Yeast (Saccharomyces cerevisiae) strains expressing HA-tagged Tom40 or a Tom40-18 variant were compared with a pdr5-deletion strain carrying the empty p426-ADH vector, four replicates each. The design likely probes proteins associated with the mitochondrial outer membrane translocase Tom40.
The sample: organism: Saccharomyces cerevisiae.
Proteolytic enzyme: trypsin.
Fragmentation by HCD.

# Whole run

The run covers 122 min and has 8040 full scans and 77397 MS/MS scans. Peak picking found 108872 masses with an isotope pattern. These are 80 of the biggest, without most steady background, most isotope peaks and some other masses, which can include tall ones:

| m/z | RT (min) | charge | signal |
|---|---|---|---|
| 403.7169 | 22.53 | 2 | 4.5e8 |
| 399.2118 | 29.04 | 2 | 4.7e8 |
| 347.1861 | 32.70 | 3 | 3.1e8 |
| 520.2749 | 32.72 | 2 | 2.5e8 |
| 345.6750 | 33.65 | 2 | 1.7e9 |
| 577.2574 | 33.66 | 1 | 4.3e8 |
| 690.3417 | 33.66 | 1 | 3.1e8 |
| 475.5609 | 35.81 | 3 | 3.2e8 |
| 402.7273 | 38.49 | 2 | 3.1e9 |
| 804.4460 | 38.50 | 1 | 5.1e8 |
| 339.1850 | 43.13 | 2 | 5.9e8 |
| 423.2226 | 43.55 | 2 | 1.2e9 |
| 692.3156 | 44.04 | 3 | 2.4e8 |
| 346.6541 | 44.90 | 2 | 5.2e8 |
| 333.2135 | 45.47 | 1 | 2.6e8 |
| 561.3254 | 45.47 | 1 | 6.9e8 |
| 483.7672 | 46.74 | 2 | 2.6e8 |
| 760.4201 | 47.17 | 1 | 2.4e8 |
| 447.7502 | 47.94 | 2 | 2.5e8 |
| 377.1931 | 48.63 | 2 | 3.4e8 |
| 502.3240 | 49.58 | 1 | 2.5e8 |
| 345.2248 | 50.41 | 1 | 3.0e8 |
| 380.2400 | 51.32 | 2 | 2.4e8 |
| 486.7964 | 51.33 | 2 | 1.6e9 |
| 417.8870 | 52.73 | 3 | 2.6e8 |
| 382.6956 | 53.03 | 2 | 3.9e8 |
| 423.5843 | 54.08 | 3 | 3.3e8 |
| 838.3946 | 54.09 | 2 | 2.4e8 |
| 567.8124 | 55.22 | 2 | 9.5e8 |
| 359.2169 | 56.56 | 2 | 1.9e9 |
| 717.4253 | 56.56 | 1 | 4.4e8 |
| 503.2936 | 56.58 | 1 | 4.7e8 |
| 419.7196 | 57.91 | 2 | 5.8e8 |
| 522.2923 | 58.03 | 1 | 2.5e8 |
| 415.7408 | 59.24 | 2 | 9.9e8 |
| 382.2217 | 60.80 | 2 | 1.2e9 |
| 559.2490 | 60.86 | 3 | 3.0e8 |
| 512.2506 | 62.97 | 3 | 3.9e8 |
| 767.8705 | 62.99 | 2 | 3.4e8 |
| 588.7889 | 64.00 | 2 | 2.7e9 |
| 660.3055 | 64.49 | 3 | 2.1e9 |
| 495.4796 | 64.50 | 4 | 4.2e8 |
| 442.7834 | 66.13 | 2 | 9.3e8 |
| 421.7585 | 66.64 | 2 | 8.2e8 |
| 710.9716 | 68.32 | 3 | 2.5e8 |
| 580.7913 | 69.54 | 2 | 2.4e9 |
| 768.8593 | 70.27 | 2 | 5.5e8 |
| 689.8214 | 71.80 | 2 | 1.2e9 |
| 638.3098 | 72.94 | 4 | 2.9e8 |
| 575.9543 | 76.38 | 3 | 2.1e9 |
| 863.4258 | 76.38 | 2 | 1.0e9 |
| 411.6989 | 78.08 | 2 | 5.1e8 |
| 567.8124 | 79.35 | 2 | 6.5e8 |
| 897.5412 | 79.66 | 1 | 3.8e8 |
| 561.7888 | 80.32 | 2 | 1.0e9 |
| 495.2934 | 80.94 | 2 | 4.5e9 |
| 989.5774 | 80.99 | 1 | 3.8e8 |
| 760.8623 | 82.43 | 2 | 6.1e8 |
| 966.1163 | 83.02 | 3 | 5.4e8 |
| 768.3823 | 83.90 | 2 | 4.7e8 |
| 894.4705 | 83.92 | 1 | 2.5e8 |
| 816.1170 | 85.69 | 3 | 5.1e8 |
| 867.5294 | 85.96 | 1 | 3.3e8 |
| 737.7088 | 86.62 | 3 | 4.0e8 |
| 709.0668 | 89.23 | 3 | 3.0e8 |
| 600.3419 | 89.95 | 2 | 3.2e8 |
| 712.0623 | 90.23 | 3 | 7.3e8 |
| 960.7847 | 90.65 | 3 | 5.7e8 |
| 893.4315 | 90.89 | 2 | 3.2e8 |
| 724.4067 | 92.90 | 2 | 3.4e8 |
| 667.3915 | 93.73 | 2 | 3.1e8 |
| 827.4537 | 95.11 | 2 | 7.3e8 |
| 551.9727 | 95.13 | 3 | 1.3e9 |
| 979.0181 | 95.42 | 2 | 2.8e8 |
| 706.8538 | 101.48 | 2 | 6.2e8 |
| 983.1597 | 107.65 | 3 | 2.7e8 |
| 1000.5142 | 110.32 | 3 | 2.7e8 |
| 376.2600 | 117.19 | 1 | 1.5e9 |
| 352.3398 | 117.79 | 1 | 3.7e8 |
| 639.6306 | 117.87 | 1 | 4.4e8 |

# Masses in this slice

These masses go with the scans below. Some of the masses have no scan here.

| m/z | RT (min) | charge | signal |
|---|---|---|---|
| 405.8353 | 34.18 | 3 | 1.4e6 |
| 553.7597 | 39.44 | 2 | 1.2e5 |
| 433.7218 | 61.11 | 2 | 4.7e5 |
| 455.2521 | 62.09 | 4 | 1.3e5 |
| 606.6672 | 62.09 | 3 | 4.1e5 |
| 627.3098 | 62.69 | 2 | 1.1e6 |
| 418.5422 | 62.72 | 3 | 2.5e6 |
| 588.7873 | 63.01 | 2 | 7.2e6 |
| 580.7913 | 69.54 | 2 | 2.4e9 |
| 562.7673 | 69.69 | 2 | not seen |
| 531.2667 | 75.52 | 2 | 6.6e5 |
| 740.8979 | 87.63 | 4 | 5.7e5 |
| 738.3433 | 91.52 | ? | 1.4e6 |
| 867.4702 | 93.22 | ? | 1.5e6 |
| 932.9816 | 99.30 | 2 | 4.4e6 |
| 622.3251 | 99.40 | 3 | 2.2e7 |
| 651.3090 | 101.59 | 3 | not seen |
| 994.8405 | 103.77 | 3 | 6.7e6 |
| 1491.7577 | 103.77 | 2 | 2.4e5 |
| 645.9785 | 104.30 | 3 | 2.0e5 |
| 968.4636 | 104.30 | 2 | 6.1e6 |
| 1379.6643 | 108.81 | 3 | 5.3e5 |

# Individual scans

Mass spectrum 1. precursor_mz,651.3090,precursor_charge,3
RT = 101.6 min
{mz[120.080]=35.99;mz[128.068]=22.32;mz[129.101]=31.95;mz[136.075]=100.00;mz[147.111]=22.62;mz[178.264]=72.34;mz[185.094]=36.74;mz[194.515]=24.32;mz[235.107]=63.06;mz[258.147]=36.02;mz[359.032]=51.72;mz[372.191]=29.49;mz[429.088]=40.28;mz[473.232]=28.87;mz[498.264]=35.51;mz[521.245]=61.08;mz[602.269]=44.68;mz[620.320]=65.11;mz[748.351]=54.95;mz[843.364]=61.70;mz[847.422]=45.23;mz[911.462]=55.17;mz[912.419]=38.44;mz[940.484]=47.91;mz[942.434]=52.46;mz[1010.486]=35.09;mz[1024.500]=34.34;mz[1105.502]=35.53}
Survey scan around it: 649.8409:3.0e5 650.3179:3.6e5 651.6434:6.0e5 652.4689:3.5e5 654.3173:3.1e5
Explained peaks:
  136.075 immonium Y
  147.111 y1
  372.191 y3-H2O
  521.245 y4
  620.320 y5
  843.364 b8
  847.422 y7
  942.434 b9
  1010.486 y8
  1105.502 b10
Possible peptides:
1) PAPM[Oxidation]ISDDVYNIVMENK | 0.85

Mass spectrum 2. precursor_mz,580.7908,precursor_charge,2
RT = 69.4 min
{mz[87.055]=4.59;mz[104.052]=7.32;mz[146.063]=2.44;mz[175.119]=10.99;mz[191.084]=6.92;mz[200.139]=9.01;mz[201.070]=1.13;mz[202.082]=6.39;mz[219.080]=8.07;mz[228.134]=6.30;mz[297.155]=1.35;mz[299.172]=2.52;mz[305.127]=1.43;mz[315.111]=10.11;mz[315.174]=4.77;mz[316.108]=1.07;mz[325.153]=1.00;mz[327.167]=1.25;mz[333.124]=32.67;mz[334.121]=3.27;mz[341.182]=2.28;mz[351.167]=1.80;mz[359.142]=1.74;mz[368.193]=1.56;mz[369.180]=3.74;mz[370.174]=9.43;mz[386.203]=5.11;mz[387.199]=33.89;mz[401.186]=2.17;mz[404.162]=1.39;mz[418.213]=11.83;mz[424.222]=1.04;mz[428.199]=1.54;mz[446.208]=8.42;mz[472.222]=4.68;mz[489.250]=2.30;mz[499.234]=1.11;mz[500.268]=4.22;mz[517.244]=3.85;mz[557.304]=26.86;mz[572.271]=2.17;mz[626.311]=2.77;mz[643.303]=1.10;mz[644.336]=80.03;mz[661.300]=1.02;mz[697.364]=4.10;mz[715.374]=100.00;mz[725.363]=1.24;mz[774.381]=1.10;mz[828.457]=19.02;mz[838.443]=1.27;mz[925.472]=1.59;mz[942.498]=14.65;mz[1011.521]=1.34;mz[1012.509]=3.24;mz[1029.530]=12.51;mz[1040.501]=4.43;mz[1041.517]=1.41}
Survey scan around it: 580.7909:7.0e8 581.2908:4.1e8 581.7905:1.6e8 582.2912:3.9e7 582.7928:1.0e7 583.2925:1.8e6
Explained peaks: none made
Possible peptides: no reliable match

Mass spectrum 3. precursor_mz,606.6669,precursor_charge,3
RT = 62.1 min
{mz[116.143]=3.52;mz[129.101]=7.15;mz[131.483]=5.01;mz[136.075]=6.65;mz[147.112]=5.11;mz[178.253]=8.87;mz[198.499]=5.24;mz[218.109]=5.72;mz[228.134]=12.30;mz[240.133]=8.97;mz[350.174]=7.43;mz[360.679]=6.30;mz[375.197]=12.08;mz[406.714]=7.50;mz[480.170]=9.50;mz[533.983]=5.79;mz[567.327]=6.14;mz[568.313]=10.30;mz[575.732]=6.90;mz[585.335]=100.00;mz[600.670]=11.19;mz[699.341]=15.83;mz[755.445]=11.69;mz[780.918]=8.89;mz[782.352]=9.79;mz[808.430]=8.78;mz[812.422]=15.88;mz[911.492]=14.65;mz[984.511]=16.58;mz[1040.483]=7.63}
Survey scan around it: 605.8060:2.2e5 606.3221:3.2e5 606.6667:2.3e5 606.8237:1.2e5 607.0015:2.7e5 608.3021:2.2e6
Explained peaks:
  129.101 y1-H2O
  147.112 y1
  240.133 b2-H2O
  350.174 y7^2+
  406.714 y8^2+
  600.670 parent-H2O^3+
  699.341 y7
  780.918 y15^2+
  808.430 b7
  812.422 y8
  911.492 y9
Possible peptides:
1) EKSHINVVVIGHVDSGK | 0.90

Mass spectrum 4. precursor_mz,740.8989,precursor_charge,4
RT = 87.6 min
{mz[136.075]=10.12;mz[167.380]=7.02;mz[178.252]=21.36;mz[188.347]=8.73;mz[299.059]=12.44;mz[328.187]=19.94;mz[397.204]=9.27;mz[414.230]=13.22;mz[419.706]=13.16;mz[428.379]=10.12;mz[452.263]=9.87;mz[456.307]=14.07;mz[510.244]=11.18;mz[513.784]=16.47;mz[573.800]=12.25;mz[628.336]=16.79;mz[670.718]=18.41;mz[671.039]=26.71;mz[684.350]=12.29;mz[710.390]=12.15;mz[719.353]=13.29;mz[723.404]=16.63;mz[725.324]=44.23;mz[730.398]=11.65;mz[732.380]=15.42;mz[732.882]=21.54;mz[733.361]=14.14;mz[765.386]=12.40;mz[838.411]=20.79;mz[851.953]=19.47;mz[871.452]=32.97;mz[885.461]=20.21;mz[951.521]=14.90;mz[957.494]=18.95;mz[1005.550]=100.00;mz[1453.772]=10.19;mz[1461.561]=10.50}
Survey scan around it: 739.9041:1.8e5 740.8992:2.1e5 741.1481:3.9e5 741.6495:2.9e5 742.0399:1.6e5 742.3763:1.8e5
Explained peaks:
  419.706 b8^2+
  725.324 b7
  838.411 b8
  851.953 y15^2+
  871.452 y7
  1005.550 y18^2+
Possible peptides:
1) SHSTSPQILPPLPVGISQHLPSQQQQR | 0.60

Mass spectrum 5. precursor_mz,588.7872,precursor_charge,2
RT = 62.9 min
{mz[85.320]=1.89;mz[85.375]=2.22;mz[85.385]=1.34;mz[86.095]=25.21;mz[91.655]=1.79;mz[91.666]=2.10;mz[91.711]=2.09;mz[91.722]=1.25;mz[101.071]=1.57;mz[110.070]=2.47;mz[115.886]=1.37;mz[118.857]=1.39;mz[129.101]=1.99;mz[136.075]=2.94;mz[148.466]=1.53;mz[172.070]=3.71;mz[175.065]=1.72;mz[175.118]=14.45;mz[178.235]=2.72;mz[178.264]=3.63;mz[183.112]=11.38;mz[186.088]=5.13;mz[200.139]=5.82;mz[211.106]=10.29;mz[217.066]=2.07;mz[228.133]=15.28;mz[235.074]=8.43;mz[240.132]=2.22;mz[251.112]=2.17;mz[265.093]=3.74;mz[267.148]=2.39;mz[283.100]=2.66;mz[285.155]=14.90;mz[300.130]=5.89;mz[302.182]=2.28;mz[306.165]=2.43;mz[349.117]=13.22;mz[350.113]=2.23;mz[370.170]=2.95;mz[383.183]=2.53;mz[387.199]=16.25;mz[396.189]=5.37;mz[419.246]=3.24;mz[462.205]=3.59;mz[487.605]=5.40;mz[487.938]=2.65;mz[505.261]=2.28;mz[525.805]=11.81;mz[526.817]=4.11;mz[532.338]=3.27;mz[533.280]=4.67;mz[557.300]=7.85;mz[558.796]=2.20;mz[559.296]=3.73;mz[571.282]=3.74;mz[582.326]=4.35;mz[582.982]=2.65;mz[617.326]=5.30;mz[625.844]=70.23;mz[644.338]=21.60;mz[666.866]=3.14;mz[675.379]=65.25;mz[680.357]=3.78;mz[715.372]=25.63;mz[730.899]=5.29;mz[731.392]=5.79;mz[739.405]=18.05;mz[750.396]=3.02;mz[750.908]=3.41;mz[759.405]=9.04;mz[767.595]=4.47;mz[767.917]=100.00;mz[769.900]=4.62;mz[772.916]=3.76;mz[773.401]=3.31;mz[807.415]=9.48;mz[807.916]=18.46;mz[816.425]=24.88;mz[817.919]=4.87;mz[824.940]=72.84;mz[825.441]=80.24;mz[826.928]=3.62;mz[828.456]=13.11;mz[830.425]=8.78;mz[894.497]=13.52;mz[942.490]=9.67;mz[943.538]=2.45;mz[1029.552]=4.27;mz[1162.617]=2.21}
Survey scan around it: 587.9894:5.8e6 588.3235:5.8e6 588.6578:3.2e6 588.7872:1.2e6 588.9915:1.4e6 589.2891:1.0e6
Explained peaks: none made
Possible peptides: none found

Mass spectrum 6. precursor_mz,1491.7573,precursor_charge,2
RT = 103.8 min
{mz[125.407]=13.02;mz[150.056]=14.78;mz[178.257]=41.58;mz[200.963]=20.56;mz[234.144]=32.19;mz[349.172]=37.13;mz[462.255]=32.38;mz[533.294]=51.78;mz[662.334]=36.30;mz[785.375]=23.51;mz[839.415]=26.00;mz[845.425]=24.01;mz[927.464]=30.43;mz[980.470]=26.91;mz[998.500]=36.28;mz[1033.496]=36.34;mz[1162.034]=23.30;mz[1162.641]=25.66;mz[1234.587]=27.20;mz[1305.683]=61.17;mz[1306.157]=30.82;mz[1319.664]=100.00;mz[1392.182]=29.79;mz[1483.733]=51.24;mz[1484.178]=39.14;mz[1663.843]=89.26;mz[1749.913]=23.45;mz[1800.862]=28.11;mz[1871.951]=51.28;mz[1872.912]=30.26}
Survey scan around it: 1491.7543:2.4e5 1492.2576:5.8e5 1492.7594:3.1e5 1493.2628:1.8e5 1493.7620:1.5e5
Explained peaks:
  234.144 y2
  349.172 y3
  462.255 y4
  533.294 y5
  662.334 y6
  785.375 b9
  927.464 b11
  980.470 b12-H2O
  998.500 b12
  1033.496 y9
  1305.683 y26^2+
  1319.664 b15
  1663.843 y15
  1749.913 b19
  1871.951 y17
Possible peptides:
1) ISGDGGLANAAAIAHPSFVSIEEIEAIDSK | 0.90

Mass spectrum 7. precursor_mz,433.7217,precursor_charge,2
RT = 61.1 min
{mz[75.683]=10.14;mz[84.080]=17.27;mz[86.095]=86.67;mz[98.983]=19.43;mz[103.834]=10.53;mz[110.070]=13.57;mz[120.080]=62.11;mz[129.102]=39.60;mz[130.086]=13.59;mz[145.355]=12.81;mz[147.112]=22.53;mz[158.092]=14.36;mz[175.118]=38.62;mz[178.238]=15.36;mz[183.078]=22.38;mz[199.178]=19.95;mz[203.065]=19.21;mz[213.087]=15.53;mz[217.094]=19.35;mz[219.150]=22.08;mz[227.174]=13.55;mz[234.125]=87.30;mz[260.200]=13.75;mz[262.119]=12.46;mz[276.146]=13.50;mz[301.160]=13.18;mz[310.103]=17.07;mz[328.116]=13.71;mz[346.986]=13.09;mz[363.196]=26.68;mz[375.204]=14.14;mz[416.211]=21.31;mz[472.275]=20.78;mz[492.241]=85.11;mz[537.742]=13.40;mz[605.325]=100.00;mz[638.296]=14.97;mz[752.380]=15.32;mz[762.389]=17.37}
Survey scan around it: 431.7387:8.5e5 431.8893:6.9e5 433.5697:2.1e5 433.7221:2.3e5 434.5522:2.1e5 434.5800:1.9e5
Explained peaks:
  86.095 immonium L/I
  120.080 immonium F
  158.092 y1-NH3
  175.118 y1
  234.125 a2
  262.119 b2
  363.196 y3
  375.204 b3
  492.241 y4
  605.325 y5
  752.380 y6
Possible peptides:
1) NFIETSR | 0.98

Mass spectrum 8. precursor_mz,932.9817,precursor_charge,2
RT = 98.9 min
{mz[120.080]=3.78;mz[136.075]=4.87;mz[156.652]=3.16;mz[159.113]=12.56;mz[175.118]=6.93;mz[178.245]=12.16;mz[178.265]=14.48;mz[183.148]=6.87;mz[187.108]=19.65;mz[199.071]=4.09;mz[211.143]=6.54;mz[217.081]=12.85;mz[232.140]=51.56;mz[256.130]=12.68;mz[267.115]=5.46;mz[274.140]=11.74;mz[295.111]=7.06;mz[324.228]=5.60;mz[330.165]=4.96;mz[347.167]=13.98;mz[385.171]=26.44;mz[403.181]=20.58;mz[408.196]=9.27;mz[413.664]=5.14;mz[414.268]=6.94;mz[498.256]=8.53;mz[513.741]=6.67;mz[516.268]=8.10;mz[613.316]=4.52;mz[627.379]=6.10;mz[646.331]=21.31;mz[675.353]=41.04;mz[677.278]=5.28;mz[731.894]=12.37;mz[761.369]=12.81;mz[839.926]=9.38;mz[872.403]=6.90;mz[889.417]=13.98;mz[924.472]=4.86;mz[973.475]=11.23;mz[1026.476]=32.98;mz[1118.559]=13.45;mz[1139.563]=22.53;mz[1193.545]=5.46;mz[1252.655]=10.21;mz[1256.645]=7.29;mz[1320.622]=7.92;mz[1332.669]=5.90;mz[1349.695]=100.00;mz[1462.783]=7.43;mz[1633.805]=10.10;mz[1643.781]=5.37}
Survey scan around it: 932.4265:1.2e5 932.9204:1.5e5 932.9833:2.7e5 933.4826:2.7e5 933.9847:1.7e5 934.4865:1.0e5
Explained peaks:
  159.113 a2
  175.118 y1
  183.148 internal LP-CO
  187.108 b2
  199.071 internal SE-H2O
  211.143 internal LP
  217.081 internal SE
  232.140 y2
  256.130 b3-H2O
  274.140 b3
  324.228 internal LPI
  330.165 internal SEL
  347.167 y3
  385.171 b4-H2O
  403.181 b4
  498.256 b5-H2O
  513.741 y8^2+
  516.268 b5
  613.316 b6
  646.331 y5
  675.353 y11^2+
  731.894 y12^2+
  839.926 y14^2+
  889.417 y7
  924.472 parent-NH3^2+
  1026.476 y8
  1139.563 y9
  1252.655 y10
  1332.669 y11-NH3
  1349.695 y11
  1462.783 y12
Possible peptides:
1) SVSELPILHQDWLN[Deamidated]GR | 0.99

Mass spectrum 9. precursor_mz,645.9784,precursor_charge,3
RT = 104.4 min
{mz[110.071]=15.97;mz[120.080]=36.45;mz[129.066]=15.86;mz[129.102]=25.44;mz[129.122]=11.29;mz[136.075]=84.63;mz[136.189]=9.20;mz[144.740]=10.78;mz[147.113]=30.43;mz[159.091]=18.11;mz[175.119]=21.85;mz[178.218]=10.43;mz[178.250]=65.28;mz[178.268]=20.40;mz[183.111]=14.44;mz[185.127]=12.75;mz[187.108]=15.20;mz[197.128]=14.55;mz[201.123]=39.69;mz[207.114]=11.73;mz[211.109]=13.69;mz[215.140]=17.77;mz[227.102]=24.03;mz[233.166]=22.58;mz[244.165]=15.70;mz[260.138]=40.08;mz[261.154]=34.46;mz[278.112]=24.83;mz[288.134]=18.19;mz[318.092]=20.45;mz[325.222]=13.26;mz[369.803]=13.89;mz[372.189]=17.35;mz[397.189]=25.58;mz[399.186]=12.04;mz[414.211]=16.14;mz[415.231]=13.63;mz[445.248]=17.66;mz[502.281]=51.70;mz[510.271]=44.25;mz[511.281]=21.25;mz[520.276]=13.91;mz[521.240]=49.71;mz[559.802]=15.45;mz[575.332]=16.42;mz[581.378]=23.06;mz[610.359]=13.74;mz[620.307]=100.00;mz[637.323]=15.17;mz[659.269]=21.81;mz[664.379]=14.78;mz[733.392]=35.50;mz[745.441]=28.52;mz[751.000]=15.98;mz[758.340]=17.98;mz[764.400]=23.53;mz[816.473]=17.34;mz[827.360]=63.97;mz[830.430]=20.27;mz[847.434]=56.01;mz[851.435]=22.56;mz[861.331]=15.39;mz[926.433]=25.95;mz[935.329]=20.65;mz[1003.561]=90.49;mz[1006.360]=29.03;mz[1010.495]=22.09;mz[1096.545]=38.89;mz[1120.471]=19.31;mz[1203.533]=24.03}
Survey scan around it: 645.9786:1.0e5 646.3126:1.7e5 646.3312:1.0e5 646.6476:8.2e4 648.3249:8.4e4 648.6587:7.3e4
Against scan 1, this peptide measures about 15.99 Da lighter. Shared peaks include scan 1's y1, y4, y5, y7 and y8. Moved by the same mass: that scan's b8 to 827.360, b9 to 926.433.
Explained peaks:
  129.102 y1-H2O
  136.075 immonium Y
  147.113 y1
  261.154 y2
  318.092 internal SDD
  372.189 y3-H2O
  397.189 b4
  510.271 b5
  521.240 y4
  620.307 y5
  659.269 internal PMISDD
  733.392 y6
  827.360 b8
  847.434 y7
  926.433 b9
  1010.495 y8
  1203.533 b11
Possible peptides:
1) PAPMISDDVYNIVMENK | 0.99

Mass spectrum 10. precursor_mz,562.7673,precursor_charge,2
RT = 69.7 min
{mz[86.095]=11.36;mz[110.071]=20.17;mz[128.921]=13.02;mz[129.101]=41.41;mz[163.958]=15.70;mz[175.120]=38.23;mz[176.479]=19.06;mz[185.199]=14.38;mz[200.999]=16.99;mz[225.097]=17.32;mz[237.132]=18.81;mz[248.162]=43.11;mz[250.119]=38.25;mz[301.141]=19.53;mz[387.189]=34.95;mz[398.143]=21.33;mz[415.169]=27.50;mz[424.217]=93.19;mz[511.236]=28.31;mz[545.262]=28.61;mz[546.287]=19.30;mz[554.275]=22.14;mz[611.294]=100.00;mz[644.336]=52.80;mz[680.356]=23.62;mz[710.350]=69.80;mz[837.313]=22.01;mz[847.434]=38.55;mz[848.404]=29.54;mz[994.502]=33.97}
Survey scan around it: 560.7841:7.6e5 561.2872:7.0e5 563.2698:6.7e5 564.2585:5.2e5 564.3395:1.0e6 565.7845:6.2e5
Explained peaks:
  110.071 immonium H
  175.120 y1
  250.119 a2
  398.143 b3-NH3
  415.169 b3
  424.217 y6^2+
  611.294 y4
  710.350 y5
  847.434 y6
Possible peptides:
1) NYHVWSYR | 0.98

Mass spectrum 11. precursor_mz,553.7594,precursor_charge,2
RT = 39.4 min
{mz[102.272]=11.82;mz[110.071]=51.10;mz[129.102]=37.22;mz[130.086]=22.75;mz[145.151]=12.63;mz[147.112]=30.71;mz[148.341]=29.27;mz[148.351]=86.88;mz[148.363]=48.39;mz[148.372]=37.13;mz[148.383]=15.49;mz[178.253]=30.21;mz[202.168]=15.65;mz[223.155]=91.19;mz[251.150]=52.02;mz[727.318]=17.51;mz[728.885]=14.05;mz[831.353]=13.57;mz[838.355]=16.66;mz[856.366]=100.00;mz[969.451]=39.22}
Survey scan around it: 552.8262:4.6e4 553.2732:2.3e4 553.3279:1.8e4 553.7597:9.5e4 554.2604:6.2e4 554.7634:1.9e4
Explained peaks:
  110.071 immonium H
  129.102 y1-H2O
  130.086 y1-NH3
  147.112 y1
  223.155 a2
  251.150 b2
  727.318 y6
  838.355 y7-H2O
  856.366 y7
  969.451 y8
Possible peptides:
1) HIESYNSEK | 0.99

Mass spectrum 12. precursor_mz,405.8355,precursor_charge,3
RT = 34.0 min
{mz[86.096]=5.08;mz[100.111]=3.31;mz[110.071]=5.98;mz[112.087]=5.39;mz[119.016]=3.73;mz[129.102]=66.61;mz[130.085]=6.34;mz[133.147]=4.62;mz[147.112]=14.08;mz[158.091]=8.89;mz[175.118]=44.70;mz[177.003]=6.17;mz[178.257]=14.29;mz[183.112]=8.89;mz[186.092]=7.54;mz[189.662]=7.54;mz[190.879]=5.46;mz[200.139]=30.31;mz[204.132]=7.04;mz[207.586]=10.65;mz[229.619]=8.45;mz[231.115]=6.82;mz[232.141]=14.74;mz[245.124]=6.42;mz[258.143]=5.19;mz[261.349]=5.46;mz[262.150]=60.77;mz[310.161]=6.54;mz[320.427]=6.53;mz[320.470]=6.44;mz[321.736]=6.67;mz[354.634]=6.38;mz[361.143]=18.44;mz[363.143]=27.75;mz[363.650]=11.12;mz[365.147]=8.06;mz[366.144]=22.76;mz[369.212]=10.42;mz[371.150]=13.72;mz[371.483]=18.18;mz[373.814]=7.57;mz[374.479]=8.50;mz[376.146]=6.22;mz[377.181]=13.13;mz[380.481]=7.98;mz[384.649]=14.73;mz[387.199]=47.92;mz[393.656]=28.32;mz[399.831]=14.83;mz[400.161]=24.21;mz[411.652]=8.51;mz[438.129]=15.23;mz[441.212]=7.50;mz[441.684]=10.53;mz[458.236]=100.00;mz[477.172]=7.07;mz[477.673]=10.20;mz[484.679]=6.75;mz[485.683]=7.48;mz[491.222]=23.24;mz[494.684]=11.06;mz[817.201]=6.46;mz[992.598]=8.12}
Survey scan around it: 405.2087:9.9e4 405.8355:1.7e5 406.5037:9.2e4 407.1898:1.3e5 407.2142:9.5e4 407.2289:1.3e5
Explained peaks:
  86.096 immonium L/I
  112.087 immonium R-NH3
  158.091 y1-NH3
  175.118 y1
  200.139 a2
  245.124 y2-NH3
  262.150 y2
  310.161 y5^2+
  354.634 b6-NH3^2+
  363.143 b6^2+
  377.181 y3
  384.649 y6-H2O^2+
  393.656 y6^2+
  399.831 parent-H2O^3+
  400.161 parent-NH3^3+
  411.652 b7-NH3^2+
  477.673 b8^2+
  485.683 y8-H2O^2+
  491.222 y4
  494.684 y8^2+
Possible peptides:
1) NLSDEKNDSR and a calcium ion in place of two protons (+37.947 Da), position not fixed by the fragments | 0.90

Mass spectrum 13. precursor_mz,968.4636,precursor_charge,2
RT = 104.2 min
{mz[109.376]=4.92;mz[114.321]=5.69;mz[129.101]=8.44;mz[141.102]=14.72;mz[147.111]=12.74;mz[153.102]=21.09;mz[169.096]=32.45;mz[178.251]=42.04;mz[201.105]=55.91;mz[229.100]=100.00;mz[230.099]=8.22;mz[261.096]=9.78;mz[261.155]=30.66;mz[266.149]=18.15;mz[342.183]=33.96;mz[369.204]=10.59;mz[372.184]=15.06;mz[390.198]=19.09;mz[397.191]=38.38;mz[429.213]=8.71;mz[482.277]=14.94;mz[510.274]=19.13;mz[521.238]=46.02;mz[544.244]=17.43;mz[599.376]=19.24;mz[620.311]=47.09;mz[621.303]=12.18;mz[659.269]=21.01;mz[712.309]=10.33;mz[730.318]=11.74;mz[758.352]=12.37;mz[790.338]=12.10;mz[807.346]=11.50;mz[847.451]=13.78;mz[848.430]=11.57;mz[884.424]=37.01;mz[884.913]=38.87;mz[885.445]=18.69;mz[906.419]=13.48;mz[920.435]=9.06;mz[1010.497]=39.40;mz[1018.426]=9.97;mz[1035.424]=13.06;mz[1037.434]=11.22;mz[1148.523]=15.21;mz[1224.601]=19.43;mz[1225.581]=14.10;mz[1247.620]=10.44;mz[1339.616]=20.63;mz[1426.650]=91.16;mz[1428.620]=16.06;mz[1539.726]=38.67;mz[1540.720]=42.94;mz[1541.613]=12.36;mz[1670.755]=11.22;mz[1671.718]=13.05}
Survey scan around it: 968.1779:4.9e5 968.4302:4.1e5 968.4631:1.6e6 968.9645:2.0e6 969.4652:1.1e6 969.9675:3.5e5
The same neutral mass as scan 9, at another charge and at about the same time. Recurring here: scan 9's b4, b5, y1, y2, y4, y5 and y8.
Explained peaks:
  129.101 y1-H2O
  141.102 a2
  147.111 y1
  169.096 b2
  201.105 internal PM-CO
  229.100 internal PM
  261.155 y2
  266.149 b3
  342.183 internal PMI
  372.184 y3-H2O
  390.198 y3
  397.191 b4
  429.213 internal PMIS
  482.277 a5
  510.274 b5
  521.238 y4
  544.244 internal PMISD
  620.311 y5
  659.269 internal PMISDD
  884.424 y15^2+
  1010.497 y8
  1224.601 y10
  1339.616 y11
  1426.650 y12
  1539.726 y13
  1540.720 y13 isotope
  1670.755 y14
Possible peptides:
1) PAPMISDDVYNIVMENK | 0.99

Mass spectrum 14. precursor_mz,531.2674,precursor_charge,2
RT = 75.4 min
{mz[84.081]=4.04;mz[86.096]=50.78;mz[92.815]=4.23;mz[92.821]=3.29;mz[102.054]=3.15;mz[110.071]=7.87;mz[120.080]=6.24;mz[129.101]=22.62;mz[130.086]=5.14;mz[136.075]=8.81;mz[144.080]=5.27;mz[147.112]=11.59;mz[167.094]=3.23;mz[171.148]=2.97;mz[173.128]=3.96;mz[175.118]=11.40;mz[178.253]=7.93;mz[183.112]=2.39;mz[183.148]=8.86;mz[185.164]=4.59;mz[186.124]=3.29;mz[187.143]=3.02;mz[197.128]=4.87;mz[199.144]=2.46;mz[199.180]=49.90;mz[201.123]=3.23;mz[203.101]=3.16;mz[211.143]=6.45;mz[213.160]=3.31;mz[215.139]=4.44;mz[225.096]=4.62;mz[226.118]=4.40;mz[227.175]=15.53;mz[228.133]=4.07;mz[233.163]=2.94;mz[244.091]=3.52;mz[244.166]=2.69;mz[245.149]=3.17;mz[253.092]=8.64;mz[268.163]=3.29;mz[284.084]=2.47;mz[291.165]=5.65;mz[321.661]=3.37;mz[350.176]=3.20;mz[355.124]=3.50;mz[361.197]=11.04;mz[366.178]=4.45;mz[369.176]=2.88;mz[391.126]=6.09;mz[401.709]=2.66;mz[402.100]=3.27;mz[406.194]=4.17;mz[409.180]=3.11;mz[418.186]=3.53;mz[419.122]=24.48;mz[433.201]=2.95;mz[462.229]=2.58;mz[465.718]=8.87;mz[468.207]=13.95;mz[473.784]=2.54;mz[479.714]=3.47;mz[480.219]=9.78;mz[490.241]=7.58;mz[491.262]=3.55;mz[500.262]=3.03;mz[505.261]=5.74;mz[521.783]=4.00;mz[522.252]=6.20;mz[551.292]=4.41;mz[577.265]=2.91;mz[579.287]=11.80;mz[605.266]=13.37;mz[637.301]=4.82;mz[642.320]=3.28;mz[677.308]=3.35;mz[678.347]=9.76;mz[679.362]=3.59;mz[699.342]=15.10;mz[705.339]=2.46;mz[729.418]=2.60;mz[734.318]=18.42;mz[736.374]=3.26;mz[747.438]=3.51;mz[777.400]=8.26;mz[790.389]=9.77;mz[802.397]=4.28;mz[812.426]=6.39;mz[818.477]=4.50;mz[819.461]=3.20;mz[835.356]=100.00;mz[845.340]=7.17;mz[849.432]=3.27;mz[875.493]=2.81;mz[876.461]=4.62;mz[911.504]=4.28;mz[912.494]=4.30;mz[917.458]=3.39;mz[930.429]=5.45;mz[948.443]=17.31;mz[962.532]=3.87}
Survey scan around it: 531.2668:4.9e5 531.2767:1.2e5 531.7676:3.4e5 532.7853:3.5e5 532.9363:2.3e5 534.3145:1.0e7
Explained peaks:
  86.096 immonium L/I
  102.054 immonium E
  175.118 y1
  187.143 internal LT-CO
  197.128 internal LT-H2O
  199.180 a2
  215.139 internal LT
  227.175 b2
  361.197 y2
  409.180 y6-H2O^2+
  418.186 y6^2+
  465.718 y7-H2O^2+
  490.241 y3
  522.252 parent-H2O^2+
  605.266 y4
  734.318 y5
  835.356 y6
  930.429 y7-H2O
  948.443 y7
Possible peptides:
1) ILTEDEWR | 0.99

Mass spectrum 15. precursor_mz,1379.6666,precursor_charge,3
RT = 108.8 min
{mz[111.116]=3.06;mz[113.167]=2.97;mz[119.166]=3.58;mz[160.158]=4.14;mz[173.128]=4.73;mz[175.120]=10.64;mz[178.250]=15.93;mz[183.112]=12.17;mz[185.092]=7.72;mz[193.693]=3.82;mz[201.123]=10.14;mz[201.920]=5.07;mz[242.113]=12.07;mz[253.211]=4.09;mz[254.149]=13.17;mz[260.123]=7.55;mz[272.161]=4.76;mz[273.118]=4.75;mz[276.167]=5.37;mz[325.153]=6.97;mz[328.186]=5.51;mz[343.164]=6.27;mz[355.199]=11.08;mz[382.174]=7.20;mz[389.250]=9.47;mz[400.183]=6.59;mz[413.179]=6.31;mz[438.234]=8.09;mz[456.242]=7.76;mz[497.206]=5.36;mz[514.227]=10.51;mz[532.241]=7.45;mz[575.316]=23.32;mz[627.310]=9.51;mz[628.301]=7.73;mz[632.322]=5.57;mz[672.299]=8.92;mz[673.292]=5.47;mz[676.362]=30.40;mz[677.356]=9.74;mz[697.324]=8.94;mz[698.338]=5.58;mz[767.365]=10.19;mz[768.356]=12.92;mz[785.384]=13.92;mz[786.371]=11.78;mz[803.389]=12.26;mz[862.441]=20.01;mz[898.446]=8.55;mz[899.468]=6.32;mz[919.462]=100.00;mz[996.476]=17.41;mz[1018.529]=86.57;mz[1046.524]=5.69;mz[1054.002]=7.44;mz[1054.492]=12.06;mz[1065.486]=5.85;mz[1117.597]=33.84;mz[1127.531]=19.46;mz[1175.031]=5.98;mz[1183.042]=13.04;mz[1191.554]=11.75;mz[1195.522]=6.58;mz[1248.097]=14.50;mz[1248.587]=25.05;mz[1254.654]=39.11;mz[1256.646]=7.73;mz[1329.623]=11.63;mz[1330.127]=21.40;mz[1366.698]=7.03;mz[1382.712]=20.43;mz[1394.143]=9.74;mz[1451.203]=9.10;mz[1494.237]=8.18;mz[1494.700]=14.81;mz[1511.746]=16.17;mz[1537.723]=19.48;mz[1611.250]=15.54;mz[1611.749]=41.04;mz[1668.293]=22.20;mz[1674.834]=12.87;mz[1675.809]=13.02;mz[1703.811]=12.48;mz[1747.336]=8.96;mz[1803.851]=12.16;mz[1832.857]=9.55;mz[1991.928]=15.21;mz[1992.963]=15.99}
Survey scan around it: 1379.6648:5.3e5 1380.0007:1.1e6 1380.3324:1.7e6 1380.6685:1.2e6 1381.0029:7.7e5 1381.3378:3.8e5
Explained peaks:
  173.128 a2
  175.120 y1
  183.112 b2-H2O
  201.123 b2
  242.113 internal SAT-H2O
  254.149 b3-H2O
  260.123 internal SAT
  272.161 b3
  273.118 internal TGN
  276.167 y2
  355.199 b4-H2O
  389.250 y3
  456.242 b5-H2O
  575.316 y5
  627.310 b7-H2O
  628.301 b7-NH3
  676.362 y6
  785.384 b9-H2O
  786.371 b9-NH3
  803.389 b9
  862.441 y7
  919.462 y8
  996.476 y17^2+
  1018.529 y9
  1046.524 b11-NH3
  1054.002 y18^2+
  1117.597 y10
  1127.531 y19^2+
  1183.042 y20-NH3^2+
  1191.554 y20^2+
  1248.097 y21^2+
  1254.654 y11
  1329.623 y22^2+
  1330.127 y22^2+ isotope
  1382.712 y12
  1394.143 y23^2+
  1511.746 y13
  1537.723 y26^2+
  1611.250 y27^2+
  1611.749 y27^2+ isotope
  1674.834 y14
  1803.851 y15
  1991.928 y17
Possible peptides:
1) ISATTGNSALFSSLEYLQFDSTEYEQHVVGWTGEITR | 0.99

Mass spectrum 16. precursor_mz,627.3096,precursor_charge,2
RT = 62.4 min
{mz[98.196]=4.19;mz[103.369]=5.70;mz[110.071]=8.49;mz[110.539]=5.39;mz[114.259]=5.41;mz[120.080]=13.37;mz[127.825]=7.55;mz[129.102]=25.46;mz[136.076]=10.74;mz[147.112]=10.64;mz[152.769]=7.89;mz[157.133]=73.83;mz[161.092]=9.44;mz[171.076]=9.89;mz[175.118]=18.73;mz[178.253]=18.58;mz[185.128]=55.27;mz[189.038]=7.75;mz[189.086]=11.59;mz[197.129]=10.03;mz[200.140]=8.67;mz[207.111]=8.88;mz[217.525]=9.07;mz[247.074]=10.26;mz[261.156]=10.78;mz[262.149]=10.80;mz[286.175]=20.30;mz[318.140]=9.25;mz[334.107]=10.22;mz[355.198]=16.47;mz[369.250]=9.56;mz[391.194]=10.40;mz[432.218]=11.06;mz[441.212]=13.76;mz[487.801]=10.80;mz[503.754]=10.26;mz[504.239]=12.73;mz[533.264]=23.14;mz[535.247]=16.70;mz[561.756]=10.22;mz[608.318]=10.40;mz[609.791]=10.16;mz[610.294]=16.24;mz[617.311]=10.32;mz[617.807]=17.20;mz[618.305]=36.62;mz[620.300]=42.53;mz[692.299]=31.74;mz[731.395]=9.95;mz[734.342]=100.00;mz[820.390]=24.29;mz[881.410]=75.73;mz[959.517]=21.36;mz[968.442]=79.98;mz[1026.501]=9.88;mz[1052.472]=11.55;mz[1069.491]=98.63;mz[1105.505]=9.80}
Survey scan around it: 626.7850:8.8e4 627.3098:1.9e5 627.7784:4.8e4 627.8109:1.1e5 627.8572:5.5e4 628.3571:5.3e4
Explained peaks:
  120.080 immonium F
  157.133 a2
  161.092 internal TS-CO
  171.076 internal TS-H2O
  175.118 y1
  185.128 b2
  189.086 internal TS
  286.175 b3
  355.198 b4-H2O
  432.218 y3
  441.212 y7^2+
  533.264 y4
  535.247 y9^2+
  618.305 parent-H2O^2+
  620.300 y5
  734.342 y6
  881.410 y7
  968.442 y8
  1052.472 y9-NH3
  1069.491 y9
Possible peptides:
1) ALTSFNSTQER | 0.99

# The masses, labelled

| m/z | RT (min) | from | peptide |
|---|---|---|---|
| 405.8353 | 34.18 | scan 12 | NLSDEKNDSR with a calcium ion in place of two protons (+37.947 Da); the site is not settled |
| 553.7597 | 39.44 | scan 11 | HIESYNSEK |
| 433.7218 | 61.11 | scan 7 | NFIETSR |
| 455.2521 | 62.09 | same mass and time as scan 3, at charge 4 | EKSHINVVVIGHVDSGK |
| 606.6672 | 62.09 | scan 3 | EKSHINVVVIGHVDSGK |
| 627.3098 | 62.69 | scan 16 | ALTSFNSTQER |
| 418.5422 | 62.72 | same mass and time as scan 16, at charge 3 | ALTSFNSTQER |
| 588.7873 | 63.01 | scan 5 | unlabelled |
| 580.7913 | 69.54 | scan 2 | unlabelled |
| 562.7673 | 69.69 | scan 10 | NYHVWSYR |
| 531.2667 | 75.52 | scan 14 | ILTEDEWR |
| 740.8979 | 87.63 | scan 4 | SHSTSPQILPPLPVGISQHLPSQQQQR (uncertain) |
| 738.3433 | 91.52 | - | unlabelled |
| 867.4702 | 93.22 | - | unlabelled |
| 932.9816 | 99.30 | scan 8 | SVSELPILHQDWLN[Deamidated]GR |
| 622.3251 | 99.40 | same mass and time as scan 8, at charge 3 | SVSELPILHQDWLN[Deamidated]GR |
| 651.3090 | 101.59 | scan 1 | PAPM[Oxidation]ISDDVYNIVMENK |
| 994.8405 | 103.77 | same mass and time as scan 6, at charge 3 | ISGDGGLANAAAIAHPSFVSIEEIEAIDSK |
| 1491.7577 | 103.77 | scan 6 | ISGDGGLANAAAIAHPSFVSIEEIEAIDSK |
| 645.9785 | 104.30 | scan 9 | PAPMISDDVYNIVMENK |
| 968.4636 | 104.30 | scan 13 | PAPMISDDVYNIVMENK |
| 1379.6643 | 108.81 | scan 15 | ISATTGNSALFSSLEYLQFDSTEYEQHVVGWTGEITR |